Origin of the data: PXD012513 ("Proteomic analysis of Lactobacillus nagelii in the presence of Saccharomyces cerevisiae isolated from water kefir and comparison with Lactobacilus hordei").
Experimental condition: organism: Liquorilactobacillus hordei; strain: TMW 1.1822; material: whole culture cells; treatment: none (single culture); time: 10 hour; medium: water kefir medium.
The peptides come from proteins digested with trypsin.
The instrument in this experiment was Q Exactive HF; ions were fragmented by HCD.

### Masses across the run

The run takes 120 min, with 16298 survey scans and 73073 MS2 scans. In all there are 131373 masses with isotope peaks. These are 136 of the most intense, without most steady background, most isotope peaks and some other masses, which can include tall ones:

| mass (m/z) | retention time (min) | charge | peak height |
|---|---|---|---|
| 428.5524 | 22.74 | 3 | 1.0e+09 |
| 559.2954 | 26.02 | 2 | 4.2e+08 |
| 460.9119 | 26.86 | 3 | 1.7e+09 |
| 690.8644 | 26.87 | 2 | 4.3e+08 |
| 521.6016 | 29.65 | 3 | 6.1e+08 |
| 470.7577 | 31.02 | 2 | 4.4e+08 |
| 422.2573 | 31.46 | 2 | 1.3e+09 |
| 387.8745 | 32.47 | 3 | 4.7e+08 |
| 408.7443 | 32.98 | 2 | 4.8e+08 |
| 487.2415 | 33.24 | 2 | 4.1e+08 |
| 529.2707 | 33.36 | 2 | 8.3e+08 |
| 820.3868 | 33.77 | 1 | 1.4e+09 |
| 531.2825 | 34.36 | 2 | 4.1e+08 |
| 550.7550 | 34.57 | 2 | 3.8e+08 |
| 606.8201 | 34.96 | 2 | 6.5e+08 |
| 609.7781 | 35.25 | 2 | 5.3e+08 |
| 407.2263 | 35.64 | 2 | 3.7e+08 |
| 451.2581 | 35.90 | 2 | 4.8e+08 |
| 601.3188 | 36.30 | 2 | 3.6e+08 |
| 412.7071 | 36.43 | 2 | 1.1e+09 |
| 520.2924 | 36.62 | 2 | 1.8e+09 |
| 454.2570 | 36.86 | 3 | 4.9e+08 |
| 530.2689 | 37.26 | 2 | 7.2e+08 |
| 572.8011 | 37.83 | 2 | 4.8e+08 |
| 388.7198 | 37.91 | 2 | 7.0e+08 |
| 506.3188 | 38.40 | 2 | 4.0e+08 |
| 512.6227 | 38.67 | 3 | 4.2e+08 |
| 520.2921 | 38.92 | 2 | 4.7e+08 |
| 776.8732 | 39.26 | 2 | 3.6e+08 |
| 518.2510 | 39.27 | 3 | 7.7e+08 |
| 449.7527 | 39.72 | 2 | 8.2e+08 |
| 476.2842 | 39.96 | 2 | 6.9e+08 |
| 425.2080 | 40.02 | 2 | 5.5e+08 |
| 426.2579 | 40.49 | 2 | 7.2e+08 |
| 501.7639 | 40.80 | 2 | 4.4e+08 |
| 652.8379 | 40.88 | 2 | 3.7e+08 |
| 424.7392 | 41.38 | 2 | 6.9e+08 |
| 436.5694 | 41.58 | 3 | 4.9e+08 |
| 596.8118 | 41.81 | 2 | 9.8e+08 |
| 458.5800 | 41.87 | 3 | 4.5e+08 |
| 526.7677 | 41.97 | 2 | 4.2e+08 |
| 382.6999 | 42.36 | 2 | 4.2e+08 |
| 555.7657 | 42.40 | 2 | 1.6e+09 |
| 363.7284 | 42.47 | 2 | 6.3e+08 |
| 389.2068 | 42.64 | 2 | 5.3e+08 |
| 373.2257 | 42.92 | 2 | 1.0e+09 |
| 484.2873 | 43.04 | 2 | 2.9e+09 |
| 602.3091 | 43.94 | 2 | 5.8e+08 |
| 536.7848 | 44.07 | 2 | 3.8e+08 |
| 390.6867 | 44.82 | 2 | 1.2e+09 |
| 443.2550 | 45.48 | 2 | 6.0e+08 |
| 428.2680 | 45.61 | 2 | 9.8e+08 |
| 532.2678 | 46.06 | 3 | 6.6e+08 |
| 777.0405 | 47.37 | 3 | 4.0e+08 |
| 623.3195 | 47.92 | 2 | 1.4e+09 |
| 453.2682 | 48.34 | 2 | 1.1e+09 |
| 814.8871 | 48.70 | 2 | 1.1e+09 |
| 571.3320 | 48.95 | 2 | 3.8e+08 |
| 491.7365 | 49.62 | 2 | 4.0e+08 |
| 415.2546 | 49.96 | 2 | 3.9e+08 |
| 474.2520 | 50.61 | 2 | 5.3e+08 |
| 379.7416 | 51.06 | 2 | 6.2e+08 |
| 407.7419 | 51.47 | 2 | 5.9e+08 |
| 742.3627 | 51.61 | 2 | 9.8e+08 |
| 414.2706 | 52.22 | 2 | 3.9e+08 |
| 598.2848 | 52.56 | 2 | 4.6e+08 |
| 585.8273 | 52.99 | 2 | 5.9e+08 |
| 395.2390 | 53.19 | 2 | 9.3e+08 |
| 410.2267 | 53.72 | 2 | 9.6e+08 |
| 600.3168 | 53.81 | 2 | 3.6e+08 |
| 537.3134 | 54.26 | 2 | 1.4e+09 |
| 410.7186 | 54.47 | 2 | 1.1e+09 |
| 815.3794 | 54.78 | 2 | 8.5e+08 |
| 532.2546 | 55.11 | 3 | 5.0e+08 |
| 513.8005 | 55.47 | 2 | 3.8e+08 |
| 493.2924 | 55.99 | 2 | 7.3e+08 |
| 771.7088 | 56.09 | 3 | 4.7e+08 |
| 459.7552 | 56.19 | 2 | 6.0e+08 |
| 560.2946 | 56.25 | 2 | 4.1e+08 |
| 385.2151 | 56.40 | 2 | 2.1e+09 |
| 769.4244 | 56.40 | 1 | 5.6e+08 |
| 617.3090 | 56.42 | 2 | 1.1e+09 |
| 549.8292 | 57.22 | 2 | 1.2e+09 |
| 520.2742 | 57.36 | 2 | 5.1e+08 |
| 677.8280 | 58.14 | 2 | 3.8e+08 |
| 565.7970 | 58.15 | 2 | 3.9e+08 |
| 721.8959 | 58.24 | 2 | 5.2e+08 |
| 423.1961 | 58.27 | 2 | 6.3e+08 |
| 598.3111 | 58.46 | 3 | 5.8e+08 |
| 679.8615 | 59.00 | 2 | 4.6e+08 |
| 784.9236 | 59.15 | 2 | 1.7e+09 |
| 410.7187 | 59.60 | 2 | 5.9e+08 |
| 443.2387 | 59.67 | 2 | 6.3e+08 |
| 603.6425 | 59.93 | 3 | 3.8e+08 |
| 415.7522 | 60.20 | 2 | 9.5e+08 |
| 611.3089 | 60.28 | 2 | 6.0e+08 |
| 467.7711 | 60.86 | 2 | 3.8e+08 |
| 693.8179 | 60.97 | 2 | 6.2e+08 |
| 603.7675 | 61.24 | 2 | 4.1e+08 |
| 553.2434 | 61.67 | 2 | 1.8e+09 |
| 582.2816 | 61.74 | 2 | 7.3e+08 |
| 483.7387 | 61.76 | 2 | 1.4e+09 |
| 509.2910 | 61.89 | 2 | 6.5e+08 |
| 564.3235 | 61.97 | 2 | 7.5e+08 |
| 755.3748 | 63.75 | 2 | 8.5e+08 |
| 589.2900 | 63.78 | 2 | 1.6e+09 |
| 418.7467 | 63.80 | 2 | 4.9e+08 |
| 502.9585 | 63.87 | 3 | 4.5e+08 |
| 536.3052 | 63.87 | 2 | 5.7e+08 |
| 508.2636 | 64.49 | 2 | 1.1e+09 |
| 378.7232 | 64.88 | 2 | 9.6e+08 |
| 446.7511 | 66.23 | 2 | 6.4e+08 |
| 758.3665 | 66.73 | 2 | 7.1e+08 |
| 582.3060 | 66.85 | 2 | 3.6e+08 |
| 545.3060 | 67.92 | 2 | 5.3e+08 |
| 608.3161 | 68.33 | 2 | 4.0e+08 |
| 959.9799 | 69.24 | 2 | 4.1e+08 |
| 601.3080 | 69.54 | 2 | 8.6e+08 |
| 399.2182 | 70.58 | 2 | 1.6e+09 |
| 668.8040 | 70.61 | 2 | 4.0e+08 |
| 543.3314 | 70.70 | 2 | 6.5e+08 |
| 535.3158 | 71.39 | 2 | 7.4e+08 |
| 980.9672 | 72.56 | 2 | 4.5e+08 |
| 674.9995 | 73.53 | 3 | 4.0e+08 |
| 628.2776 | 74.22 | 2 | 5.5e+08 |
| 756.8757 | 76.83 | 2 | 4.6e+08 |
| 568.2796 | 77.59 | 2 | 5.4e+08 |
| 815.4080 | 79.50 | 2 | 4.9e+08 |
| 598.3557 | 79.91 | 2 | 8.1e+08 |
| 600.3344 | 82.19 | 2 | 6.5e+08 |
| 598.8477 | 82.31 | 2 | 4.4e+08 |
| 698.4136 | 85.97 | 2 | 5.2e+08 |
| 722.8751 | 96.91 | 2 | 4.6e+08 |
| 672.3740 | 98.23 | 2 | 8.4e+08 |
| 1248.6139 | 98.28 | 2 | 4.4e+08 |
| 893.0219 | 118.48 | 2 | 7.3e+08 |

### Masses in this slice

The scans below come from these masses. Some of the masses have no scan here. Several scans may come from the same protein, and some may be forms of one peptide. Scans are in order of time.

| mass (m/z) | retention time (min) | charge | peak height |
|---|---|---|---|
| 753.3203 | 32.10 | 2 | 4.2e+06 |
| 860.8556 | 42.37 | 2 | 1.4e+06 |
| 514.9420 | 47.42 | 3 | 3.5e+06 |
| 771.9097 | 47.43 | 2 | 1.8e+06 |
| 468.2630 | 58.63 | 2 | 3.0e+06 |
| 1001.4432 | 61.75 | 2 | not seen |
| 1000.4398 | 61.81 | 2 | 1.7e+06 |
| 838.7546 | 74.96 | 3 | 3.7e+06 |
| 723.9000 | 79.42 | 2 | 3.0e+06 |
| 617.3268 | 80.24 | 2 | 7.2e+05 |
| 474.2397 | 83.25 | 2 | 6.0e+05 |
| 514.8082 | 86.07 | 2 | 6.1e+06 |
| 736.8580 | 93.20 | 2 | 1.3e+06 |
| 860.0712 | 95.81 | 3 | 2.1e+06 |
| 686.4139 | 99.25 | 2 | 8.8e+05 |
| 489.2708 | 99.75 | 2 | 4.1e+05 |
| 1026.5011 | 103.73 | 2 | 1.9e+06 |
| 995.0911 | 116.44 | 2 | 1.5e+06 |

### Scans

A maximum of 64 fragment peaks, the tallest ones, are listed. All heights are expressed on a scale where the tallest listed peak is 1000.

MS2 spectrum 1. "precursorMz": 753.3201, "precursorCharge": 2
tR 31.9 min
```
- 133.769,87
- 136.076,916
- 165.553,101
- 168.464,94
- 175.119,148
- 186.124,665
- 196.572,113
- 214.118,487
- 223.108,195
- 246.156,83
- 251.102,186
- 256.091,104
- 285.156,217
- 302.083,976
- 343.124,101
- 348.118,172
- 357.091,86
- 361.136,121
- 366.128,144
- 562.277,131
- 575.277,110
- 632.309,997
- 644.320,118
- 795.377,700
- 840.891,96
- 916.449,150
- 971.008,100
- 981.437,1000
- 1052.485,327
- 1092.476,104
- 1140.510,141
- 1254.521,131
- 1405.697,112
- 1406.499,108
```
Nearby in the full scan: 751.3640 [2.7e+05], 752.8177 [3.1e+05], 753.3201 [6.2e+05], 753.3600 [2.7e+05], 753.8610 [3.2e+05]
Putative IDs:
* YSDSAGEYGATNNR at M+1 | 99%
Protein: Ribonuclease H (BSQ49_08520, A0A3Q8CT77, Liquorilactobacillus hordei)
Interpreted peaks: imm(Y) (136.076); y1 (175.119); a2 (223.108); b2 (251.102); b3-H2O (348.118); internal SDSA (361.136); b3 (366.128); y6 (632.309); y7 (795.377); y9 (981.437); y10 (1052.485); y12 (1254.521)

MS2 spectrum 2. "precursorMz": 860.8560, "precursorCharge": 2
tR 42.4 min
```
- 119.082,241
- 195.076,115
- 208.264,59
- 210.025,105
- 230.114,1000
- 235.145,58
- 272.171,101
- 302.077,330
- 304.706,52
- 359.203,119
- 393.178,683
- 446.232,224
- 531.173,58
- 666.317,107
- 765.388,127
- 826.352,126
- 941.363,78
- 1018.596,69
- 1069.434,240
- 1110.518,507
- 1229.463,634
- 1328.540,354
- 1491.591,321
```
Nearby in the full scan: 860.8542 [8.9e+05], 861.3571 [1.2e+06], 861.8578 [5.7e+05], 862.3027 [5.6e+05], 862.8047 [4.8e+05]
Putative IDs:
* TQYVC[Carbamidomethyl]QDC[Carbamidomethyl]GYSSPR | 99%
Protein: DNA repair protein RadA (radA, A0A3Q8CJU8, Liquorilactobacillus hordei)
Interpreted peaks: b2 (230.114); y2 (272.171); y3 (359.203); b3 (393.178); y4 (446.232); y6 (666.317); y7 (826.352); y8 (941.363); y9 (1069.434); y10 (1229.463); y11 (1328.540); y12 (1491.591)

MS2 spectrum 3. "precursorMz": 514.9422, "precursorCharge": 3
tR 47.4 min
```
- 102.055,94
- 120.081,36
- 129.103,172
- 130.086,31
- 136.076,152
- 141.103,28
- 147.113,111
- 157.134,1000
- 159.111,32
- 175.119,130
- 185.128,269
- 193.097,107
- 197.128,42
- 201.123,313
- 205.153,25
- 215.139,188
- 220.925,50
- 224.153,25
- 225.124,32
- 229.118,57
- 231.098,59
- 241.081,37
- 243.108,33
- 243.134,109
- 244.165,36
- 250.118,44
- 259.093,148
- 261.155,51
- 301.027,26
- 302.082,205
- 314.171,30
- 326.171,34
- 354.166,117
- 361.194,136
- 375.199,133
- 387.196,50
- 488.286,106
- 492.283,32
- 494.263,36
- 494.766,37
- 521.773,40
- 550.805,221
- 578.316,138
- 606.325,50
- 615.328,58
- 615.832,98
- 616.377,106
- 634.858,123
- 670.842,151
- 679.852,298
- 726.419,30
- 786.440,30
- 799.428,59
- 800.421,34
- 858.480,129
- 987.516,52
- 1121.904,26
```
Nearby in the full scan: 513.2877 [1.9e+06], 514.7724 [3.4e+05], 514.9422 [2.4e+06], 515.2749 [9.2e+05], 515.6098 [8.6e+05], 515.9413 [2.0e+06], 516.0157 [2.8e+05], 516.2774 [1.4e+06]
Putative IDs:
* ALEELENQKLNNK | 99%
Protein: Ribonuclease H (BSQ49_08520, A0A3Q8CT77, Liquorilactobacillus hordei)
Interpreted peaks: imm(E) (102.055); y1-H2O (129.103); y1-NH3 (130.086); y1 (147.113); a2 (157.134); b2 (185.128); internal LE-CO (215.139); internal LE-H2O (225.124); internal EE-CO (231.098); internal EE-H2O (241.081); internal NQ (243.108); internal LE (243.134); internal EE (259.093); y2 (261.155); b3 (314.171); y3 (375.199); y4 (488.286); y8++ (494.263); y8++ isotope (494.766); y9++ (550.805); y10-H2O++ (606.325); y10++ (615.328); y5 (616.377); y11-H2O++ (670.842); y11++ (679.852); y7 (858.480); y8 (987.516)

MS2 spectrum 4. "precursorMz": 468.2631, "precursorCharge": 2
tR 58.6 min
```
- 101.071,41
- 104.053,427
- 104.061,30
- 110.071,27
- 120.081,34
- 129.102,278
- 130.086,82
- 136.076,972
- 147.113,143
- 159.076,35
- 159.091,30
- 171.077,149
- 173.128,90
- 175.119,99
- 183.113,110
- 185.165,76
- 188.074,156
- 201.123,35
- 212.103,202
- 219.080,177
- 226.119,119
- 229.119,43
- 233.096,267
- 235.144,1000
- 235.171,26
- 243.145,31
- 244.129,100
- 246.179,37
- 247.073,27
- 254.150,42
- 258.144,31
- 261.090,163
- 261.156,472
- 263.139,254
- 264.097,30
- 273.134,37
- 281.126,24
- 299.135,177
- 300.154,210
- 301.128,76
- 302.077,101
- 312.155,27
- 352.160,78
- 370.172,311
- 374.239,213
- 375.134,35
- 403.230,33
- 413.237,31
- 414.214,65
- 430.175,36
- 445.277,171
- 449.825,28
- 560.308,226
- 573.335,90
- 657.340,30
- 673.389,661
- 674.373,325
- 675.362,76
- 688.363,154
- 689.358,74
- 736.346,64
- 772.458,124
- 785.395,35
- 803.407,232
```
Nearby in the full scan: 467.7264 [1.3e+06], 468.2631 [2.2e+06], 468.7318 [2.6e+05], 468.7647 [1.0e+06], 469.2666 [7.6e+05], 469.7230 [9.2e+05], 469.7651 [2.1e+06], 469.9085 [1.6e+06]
Putative IDs:
* YVLDAINK | 99%
Protein: Ribonuclease H (BSQ49_08520, A0A3Q8CT77, Liquorilactobacillus hordei)
Interpreted peaks: y1-H2O (129.102); y1-NH3 (130.086); imm(Y) (136.076); y1 (147.113); internal LD-CO (201.123); internal LD (229.119); a2 (235.144); y2-H2O (243.145); y2-NH3 (244.129); y2 (261.156); b2 (263.139); internal LDA (300.154); y3 (374.239); internal LDAI (413.237); y4 (445.277); y5 (560.308); y6 (673.389); y7 (772.458)

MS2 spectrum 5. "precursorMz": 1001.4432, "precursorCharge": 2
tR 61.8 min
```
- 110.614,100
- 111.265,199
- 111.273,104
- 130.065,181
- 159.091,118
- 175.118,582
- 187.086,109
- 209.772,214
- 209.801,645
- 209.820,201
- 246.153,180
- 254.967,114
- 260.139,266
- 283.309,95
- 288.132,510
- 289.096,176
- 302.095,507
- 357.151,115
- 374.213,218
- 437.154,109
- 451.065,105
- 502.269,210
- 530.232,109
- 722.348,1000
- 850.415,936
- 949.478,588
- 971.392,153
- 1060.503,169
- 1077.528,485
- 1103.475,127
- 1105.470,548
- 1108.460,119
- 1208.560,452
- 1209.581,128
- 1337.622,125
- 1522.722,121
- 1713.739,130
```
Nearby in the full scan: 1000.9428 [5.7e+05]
Putative IDs:
* TWSEC[Carbamidomethyl]QMQVQGYQQAR at M+2 | 80%
* TWSEC[Carbamidomethyl]Q[Deamidated]MQVQGYQQAR at M+1 | 20%
Deamidation and a 13C precursor both add about 1 Da.
Protein: Ribonuclease H (BSQ49_08520, A0A3Q8CT77, Liquorilactobacillus hordei)
Interpreted peaks for the first candidate: imm(W) (159.091); y1 (175.118); y2 (246.153); a2 (260.139); b2 (288.132); internal C[Carbamidomethyl]Q (289.096); b3-H2O (357.151); y3 (374.213); y4 (502.269); y6 (722.348); y7 (850.415); y8 (949.478); y9-NH3 (1060.503); y9 (1077.528); y10 (1208.560)

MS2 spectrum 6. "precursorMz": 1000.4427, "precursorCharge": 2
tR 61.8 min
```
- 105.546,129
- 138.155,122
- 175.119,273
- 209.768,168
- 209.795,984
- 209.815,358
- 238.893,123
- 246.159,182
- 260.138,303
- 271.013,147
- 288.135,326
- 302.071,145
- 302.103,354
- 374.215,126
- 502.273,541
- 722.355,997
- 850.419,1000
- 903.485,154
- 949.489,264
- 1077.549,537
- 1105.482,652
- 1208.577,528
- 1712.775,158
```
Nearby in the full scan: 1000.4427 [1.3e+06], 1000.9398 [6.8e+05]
Putative IDs:
* TWSEC[Carbamidomethyl]QMQVQGYQQAR | 99%
Protein: Ribonuclease H (BSQ49_08520, A0A3Q8CT77, Liquorilactobacillus hordei)
Interpreted peaks: y1 (175.119); y2 (246.159); a2 (260.138); b2 (288.135); y3 (374.215); y4 (502.273); y6 (722.355); y7 (850.419); y8 (949.489); y9 (1077.549); y10 (1208.577); y14 (1712.775)

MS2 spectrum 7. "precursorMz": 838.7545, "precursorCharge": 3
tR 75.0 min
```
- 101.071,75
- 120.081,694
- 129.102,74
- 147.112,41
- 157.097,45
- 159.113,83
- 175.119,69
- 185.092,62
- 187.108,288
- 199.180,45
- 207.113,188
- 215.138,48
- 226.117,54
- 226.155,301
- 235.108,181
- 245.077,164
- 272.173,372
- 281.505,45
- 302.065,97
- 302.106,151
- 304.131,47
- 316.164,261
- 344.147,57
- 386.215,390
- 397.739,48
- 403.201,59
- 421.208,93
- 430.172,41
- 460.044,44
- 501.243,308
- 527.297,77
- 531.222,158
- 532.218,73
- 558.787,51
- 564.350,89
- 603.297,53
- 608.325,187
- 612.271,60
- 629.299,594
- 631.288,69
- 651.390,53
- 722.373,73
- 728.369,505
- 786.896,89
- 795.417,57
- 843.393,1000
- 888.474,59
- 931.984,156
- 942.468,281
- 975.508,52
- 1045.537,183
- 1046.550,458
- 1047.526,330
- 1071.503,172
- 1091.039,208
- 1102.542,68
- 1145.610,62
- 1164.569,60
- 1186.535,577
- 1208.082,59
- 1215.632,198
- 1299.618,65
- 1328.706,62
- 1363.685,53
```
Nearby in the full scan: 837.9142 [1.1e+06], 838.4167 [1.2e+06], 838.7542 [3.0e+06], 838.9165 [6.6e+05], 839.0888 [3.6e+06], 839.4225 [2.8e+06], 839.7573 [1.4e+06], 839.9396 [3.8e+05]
Putative IDs:
* VSFSGSSPKPQLIDEVDVQDNPR | 99%
Protein: DNA repair protein RadA (radA, A0A3Q8CJU8, Liquorilactobacillus hordei)
Interpreted peaks: imm(Q) (101.071); imm(F) (120.081); internal SP-CO (157.097); a2 (159.113); y1 (175.119); internal SP (185.092); b2 (187.108); internal SF-CO (207.113); internal PQ (226.117); internal PK (226.155); internal SF (235.108); internal DE (245.077); y2 (272.173); b3-H2O (316.164); internal DEV (344.147); y3 (386.215); b4-H2O (403.201); b4 (421.208); y4 (501.243); internal PKPQL (564.350); b12++ (608.325); y5-NH3 (612.271); y5 (629.299); b14++ (722.373); y6 (728.369); b15++ (786.896); y7 (843.393); y16++ (931.984); y8 (942.468); y17++ (975.508); y19++ (1047.526); y9 (1071.503); y20++ (1091.039); b11 (1102.542); y21++ (1164.569); y10 (1186.535); y22++ (1208.082); b12 (1215.632); y11 (1299.618); b13 (1328.706)

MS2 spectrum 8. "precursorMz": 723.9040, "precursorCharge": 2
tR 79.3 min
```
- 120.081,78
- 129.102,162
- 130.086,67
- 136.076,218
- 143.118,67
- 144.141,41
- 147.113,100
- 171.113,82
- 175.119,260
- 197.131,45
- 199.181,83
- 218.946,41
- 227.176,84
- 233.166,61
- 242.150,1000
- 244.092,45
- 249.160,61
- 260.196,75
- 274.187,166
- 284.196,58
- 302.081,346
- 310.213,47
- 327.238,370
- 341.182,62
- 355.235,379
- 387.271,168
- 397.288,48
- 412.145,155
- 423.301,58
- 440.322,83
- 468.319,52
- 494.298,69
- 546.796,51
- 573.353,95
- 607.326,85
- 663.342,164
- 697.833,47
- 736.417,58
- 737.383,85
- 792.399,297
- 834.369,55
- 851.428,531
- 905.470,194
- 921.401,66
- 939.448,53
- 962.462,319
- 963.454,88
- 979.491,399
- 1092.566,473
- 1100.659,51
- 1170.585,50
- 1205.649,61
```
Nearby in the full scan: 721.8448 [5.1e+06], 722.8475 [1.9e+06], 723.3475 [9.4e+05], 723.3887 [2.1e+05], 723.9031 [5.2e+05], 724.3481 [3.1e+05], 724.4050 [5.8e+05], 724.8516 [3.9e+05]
Putative IDs:
* AGLLLQNQDAYLK | 99%
Protein: DNA repair protein RadA (radA, A0A3Q8CJU8, Liquorilactobacillus hordei)
Interpreted peaks: y1-H2O (129.102); y1-NH3 (130.086); imm(Y) (136.076); internal GL-CO (143.118); y1 (147.113); internal GL (171.113); internal LL-CO (199.181); internal LL (227.176); b3 (242.150); internal QD (244.092); y2 (260.196); internal GLL (284.196); a4 (327.238); b4 (355.235); a5 (440.322); b5 (468.319); y4 (494.298); y9++ (546.796); y6 (737.383); y7 (851.428); y8-NH3 (962.462); y8 (979.491); y9 (1092.566); b11-NH3 (1170.585); y10 (1205.649)

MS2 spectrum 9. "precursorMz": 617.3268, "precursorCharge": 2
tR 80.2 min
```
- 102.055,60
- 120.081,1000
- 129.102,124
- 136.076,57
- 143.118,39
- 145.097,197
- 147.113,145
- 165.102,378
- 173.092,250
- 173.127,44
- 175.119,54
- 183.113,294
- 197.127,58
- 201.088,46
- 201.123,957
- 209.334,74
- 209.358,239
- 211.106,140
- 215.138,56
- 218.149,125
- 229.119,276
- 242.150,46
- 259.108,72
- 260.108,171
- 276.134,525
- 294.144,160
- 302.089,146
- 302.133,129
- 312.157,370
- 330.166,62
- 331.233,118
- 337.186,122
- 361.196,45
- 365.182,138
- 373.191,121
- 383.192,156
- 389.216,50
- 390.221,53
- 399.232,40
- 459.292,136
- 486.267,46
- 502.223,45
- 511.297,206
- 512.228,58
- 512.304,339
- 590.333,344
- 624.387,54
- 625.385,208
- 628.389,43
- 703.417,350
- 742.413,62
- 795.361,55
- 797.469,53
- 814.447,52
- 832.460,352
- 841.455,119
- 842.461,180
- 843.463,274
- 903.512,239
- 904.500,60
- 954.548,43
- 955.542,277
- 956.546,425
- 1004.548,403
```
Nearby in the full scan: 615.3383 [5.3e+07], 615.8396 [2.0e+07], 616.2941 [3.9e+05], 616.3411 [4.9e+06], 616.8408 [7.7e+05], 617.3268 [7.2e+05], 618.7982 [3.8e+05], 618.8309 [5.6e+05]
Putative IDs:
* EVTAELMQIAK at M+1 | 90%
Protein: DNA repair protein RadA (radA, A0A3Q8CJU8, Liquorilactobacillus hordei)
Interpreted peaks: a1 (102.055); y1-H2O (129.102); y1 (147.113); a2 (201.123); b2-H2O (211.106); y2 (218.149); b2 (229.119); internal TAE (302.133); b3-H2O (312.157); b3 (330.166); y3 (331.233); internal LMQ (373.191); b4-H2O (383.192); y4 (459.292); y5 (590.333); y6 (703.417); y7-H2O (814.447); y7 (832.460); y9 (1004.548)

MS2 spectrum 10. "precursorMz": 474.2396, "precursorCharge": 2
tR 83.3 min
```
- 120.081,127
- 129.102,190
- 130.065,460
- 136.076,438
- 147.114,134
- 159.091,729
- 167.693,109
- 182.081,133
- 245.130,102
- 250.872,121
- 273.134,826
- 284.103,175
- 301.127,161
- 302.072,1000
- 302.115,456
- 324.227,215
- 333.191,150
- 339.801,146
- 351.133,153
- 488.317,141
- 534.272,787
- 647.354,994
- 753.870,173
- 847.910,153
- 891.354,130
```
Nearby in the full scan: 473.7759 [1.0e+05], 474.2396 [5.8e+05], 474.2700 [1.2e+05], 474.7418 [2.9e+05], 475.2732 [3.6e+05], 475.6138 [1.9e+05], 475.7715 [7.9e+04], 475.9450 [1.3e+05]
Putative IDs:
* NWLSNWK | 95%
Protein: Ribonuclease H (BSQ49_08520, A0A3Q8CT77, Liquorilactobacillus hordei)
Interpreted peaks: y1-H2O (129.102); y1 (147.114); imm(W) (159.091); a2 (273.134); b2-NH3 (284.103); b2 (301.127); y2 (333.191); y4 (534.272); y5 (647.354)

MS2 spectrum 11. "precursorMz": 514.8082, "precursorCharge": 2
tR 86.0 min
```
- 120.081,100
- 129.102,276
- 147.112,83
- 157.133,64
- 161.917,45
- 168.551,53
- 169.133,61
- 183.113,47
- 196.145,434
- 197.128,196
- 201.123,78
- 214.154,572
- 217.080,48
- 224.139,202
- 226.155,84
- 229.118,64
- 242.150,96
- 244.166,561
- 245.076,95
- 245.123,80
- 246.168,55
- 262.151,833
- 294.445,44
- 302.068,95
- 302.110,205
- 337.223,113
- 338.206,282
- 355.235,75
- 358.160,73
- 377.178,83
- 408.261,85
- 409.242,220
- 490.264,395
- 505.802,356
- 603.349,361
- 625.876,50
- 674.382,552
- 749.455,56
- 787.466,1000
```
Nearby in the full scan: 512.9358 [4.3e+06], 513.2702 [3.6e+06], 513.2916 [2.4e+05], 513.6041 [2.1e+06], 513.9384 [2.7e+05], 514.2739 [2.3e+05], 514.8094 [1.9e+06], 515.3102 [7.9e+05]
Putative IDs:
* QILAILDSR | 99%
Protein: Ribonuclease H (BSQ49_08520, A0A3Q8CT77, Liquorilactobacillus hordei)
Interpreted peaks: internal LD-CO (201.123); a2 (214.154); b2-H2O (224.139); internal LD (229.118); b2 (242.150); y2-NH3 (245.123); y2 (262.151); b3-H2O (337.223); b3-NH3 (338.206); b3 (355.235); y3 (377.178); b4-H2O (408.261); b4-NH3 (409.242); y4 (490.264); parent-H2O++ (505.802); y5 (603.349); y6 (674.382); b7-H2O (749.455); y7 (787.466)

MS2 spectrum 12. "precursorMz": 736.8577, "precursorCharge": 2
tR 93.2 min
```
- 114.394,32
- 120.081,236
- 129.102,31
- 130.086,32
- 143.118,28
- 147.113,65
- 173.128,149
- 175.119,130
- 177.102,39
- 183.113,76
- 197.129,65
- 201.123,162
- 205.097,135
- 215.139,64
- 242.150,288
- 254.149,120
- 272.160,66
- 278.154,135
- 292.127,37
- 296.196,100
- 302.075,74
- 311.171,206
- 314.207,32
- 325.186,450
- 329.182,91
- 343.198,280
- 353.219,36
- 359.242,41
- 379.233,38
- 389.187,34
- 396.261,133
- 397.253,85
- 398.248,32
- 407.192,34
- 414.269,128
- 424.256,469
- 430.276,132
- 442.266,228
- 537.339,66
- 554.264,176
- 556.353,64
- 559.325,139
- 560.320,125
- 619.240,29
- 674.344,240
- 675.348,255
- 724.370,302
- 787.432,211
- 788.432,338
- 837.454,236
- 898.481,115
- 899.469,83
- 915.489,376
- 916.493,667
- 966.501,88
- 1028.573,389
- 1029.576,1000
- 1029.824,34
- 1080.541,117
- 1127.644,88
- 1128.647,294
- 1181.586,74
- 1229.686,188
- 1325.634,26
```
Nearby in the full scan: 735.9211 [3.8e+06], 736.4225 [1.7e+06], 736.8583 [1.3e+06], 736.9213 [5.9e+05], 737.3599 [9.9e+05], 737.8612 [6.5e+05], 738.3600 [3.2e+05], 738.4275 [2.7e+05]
Putative IDs:
* FGSTNEIGIFEMK | 99%
Protein: DNA repair protein RadA (radA, A0A3Q8CJU8, Liquorilactobacillus hordei)
Interpreted peaks: imm(F) (120.081); y1-H2O (129.102); y1-NH3 (130.086); y1 (147.113); a2 (177.102); b2 (205.097); y2 (278.154); b3 (292.127); y3-H2O (389.187); y3 (407.192); y4 (554.264); b6-NH3 (619.240); y6 (724.370); y7 (837.454); y8 (966.501); y9 (1080.541); y10 (1181.586); y12 (1325.634)

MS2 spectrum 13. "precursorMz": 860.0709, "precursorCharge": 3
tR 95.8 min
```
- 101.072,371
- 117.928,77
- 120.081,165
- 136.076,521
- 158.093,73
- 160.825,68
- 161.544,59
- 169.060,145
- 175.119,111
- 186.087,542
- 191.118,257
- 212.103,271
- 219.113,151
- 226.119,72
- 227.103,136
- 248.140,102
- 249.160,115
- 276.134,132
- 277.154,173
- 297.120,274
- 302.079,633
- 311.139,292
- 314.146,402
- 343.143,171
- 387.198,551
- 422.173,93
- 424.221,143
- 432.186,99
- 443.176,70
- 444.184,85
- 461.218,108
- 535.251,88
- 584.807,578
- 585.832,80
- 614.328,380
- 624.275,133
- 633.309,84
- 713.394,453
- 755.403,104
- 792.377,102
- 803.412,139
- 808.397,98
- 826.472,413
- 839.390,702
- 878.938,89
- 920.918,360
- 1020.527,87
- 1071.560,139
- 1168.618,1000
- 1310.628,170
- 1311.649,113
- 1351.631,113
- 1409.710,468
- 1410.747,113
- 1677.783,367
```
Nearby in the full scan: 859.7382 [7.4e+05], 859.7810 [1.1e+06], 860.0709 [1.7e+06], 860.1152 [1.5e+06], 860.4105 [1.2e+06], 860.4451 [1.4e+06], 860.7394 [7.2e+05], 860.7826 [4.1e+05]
Putative IDs:
* GQQFYLYPETDMTSIHQYIDK at M+1 | 90%
Protein: DNA repair protein RadA (radA, A0A3Q8CJU8, Liquorilactobacillus hordei)
Interpreted peaks: imm(Q) (101.072); imm(F) (120.081); imm(Y) (136.076); a2 (158.093); b2-NH3 (169.060); b2 (186.087); b3-NH3 (297.120); b3 (314.146); internal FYL (424.221); internal PETD (443.176); b4-NH3 (444.184); b4 (461.218); b5 (624.275); y6 (803.412); y14++ (839.390); y15++ (920.918); y14 (1677.783)

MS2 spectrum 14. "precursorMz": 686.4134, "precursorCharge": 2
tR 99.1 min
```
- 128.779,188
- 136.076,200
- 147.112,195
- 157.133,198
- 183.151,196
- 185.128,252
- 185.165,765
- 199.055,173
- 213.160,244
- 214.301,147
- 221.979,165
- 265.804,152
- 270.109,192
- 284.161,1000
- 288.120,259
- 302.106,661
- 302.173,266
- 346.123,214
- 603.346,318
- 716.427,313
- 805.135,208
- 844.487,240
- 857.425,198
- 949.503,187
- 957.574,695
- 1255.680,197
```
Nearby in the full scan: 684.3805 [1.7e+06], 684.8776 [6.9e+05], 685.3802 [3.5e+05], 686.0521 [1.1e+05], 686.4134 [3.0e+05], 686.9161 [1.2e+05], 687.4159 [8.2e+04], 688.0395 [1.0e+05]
Putative IDs:
* STLLLQLSGQLAK | 99%
Protein: DNA repair protein RadA (radA, A0A3Q8CJU8, Liquorilactobacillus hordei)
Interpreted peaks: y1 (147.112); b3-H2O (284.161); b3 (302.173); y6 (603.346); y7 (716.427); y8 (844.487); y9 (957.574)

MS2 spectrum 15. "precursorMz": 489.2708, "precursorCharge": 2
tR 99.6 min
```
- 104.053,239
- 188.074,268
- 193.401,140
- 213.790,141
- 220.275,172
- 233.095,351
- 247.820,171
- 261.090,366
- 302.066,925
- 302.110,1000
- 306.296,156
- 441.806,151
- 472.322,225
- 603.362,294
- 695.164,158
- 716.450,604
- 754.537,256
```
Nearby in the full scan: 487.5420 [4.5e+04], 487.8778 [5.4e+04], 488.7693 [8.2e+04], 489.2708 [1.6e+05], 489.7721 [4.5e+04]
Putative IDs:
* MEIMALLR at M+1 | 85%
* anything else | 15%
Protein: Ribonuclease H (BSQ49_08520, A0A3Q8CT77, Liquorilactobacillus hordei)
Interpreted peaks: imm(M) (104.053); a2 (233.095); b2 (261.090); y4 (472.322); y5 (603.362); y6 (716.450)

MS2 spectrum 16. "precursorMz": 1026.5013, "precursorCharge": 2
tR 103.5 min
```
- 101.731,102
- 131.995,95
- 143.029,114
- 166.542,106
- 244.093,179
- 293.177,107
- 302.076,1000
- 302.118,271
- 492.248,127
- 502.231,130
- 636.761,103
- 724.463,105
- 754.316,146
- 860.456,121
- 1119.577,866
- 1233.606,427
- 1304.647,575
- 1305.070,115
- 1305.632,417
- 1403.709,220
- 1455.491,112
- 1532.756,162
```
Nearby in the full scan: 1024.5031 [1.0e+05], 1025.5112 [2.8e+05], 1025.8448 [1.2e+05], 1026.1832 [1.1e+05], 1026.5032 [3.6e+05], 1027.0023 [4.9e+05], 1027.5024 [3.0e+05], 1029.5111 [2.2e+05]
Putative IDs:
* EGGLYEVANPSEIFLEER | 90%
Protein: DNA repair protein RadA (radA, A0A3Q8CJU8, Liquorilactobacillus hordei)
Interpreted peaks: b3 (244.093); b5-H2O (502.231); y9 (1119.577); y10 (1233.606); y11 (1304.647); y12 (1403.709); y13 (1532.756)

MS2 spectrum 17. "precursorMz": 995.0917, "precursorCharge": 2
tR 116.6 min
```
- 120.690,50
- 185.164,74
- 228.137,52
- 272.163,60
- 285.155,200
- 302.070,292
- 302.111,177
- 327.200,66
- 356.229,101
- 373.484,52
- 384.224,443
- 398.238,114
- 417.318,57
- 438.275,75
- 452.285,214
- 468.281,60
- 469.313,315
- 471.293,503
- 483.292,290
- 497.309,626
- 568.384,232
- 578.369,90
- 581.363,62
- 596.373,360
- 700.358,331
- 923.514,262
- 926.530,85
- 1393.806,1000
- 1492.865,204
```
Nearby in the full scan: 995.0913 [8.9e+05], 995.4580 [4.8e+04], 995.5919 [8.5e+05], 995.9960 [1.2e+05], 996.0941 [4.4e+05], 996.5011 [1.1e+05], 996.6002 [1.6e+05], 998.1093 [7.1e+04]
Putative IDs:
* VLGGGIVPGSLILIGGDPGIGK | 90%
Protein: DNA repair protein RadA (radA, A0A3Q8CJU8, Liquorilactobacillus hordei)
Interpreted peaks: a2 (185.164); internal LGGG (285.155); b4 (327.200); y4-H2O (356.229); b5 (384.224); internal PGSLI (468.281); a6 (469.313); y5 (471.293); b6 (497.309); a7 (568.384); b7-H2O (578.369); internal PGSLIL (581.363); b7 (596.373); y8 (700.358); y10 (926.530); y15 (1393.806); y16 (1492.865)

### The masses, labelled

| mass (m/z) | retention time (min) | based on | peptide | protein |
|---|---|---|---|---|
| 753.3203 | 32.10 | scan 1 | YSDSAGEYGATNNR at M+1 | Ribonuclease H (A0A3Q8CT77) |
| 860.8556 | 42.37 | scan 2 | TQYVC[Carbamidomethyl]QDC[Carbamidomethyl]GYSSPR | radA |
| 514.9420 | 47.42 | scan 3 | ALEELENQKLNNK | Ribonuclease H (A0A3Q8CT77) |
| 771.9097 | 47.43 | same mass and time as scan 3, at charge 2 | ALEELENQKLNNK | Ribonuclease H (A0A3Q8CT77) |
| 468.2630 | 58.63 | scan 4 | YVLDAINK | Ribonuclease H (A0A3Q8CT77) |
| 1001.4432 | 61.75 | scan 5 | TWSEC[Carbamidomethyl]QMQVQGYQQAR at M+2 (uncertain) | Ribonuclease H (A0A3Q8CT77) |
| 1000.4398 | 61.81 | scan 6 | TWSEC[Carbamidomethyl]QMQVQGYQQAR | Ribonuclease H (A0A3Q8CT77) |
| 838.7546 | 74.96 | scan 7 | VSFSGSSPKPQLIDEVDVQDNPR | radA |
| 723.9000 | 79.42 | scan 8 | AGLLLQNQDAYLK | radA |
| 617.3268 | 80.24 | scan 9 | EVTAELMQIAK at M+1 | radA |
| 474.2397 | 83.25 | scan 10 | NWLSNWK | Ribonuclease H (A0A3Q8CT77) |
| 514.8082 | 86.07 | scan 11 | QILAILDSR | Ribonuclease H (A0A3Q8CT77) |
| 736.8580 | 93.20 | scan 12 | FGSTNEIGIFEMK | radA |
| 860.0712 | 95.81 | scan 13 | GQQFYLYPETDMTSIHQYIDK at M+1 | radA |
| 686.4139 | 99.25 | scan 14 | STLLLQLSGQLAK | radA |
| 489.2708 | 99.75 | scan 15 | MEIMALLR at M+1 | Ribonuclease H (A0A3Q8CT77) |
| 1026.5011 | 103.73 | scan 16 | EGGLYEVANPSEIFLEER | radA |
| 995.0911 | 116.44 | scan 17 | VLGGGIVPGSLILIGGDPGIGK | radA |

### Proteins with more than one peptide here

- Scans 1, 3, 4, 5, 6, 10, 11 and 15: 7 peptides of Ribonuclease H (BSQ49_08520, A0A3Q8CT77, Liquorilactobacillus hordei). These scans cover residues 19-34 and 112-170 of its 229 residues.
- Scans 2, 7, 8, 9, 12, 13, 14, 16 and 17: 9 peptides of DNA repair protein RadA (radA, A0A3Q8CJU8, Liquorilactobacillus hordei). These scans cover residues 6-19, 49-71, 82-116, 144-164, 195-205, 257-287 and 345-357 of its 456 residues.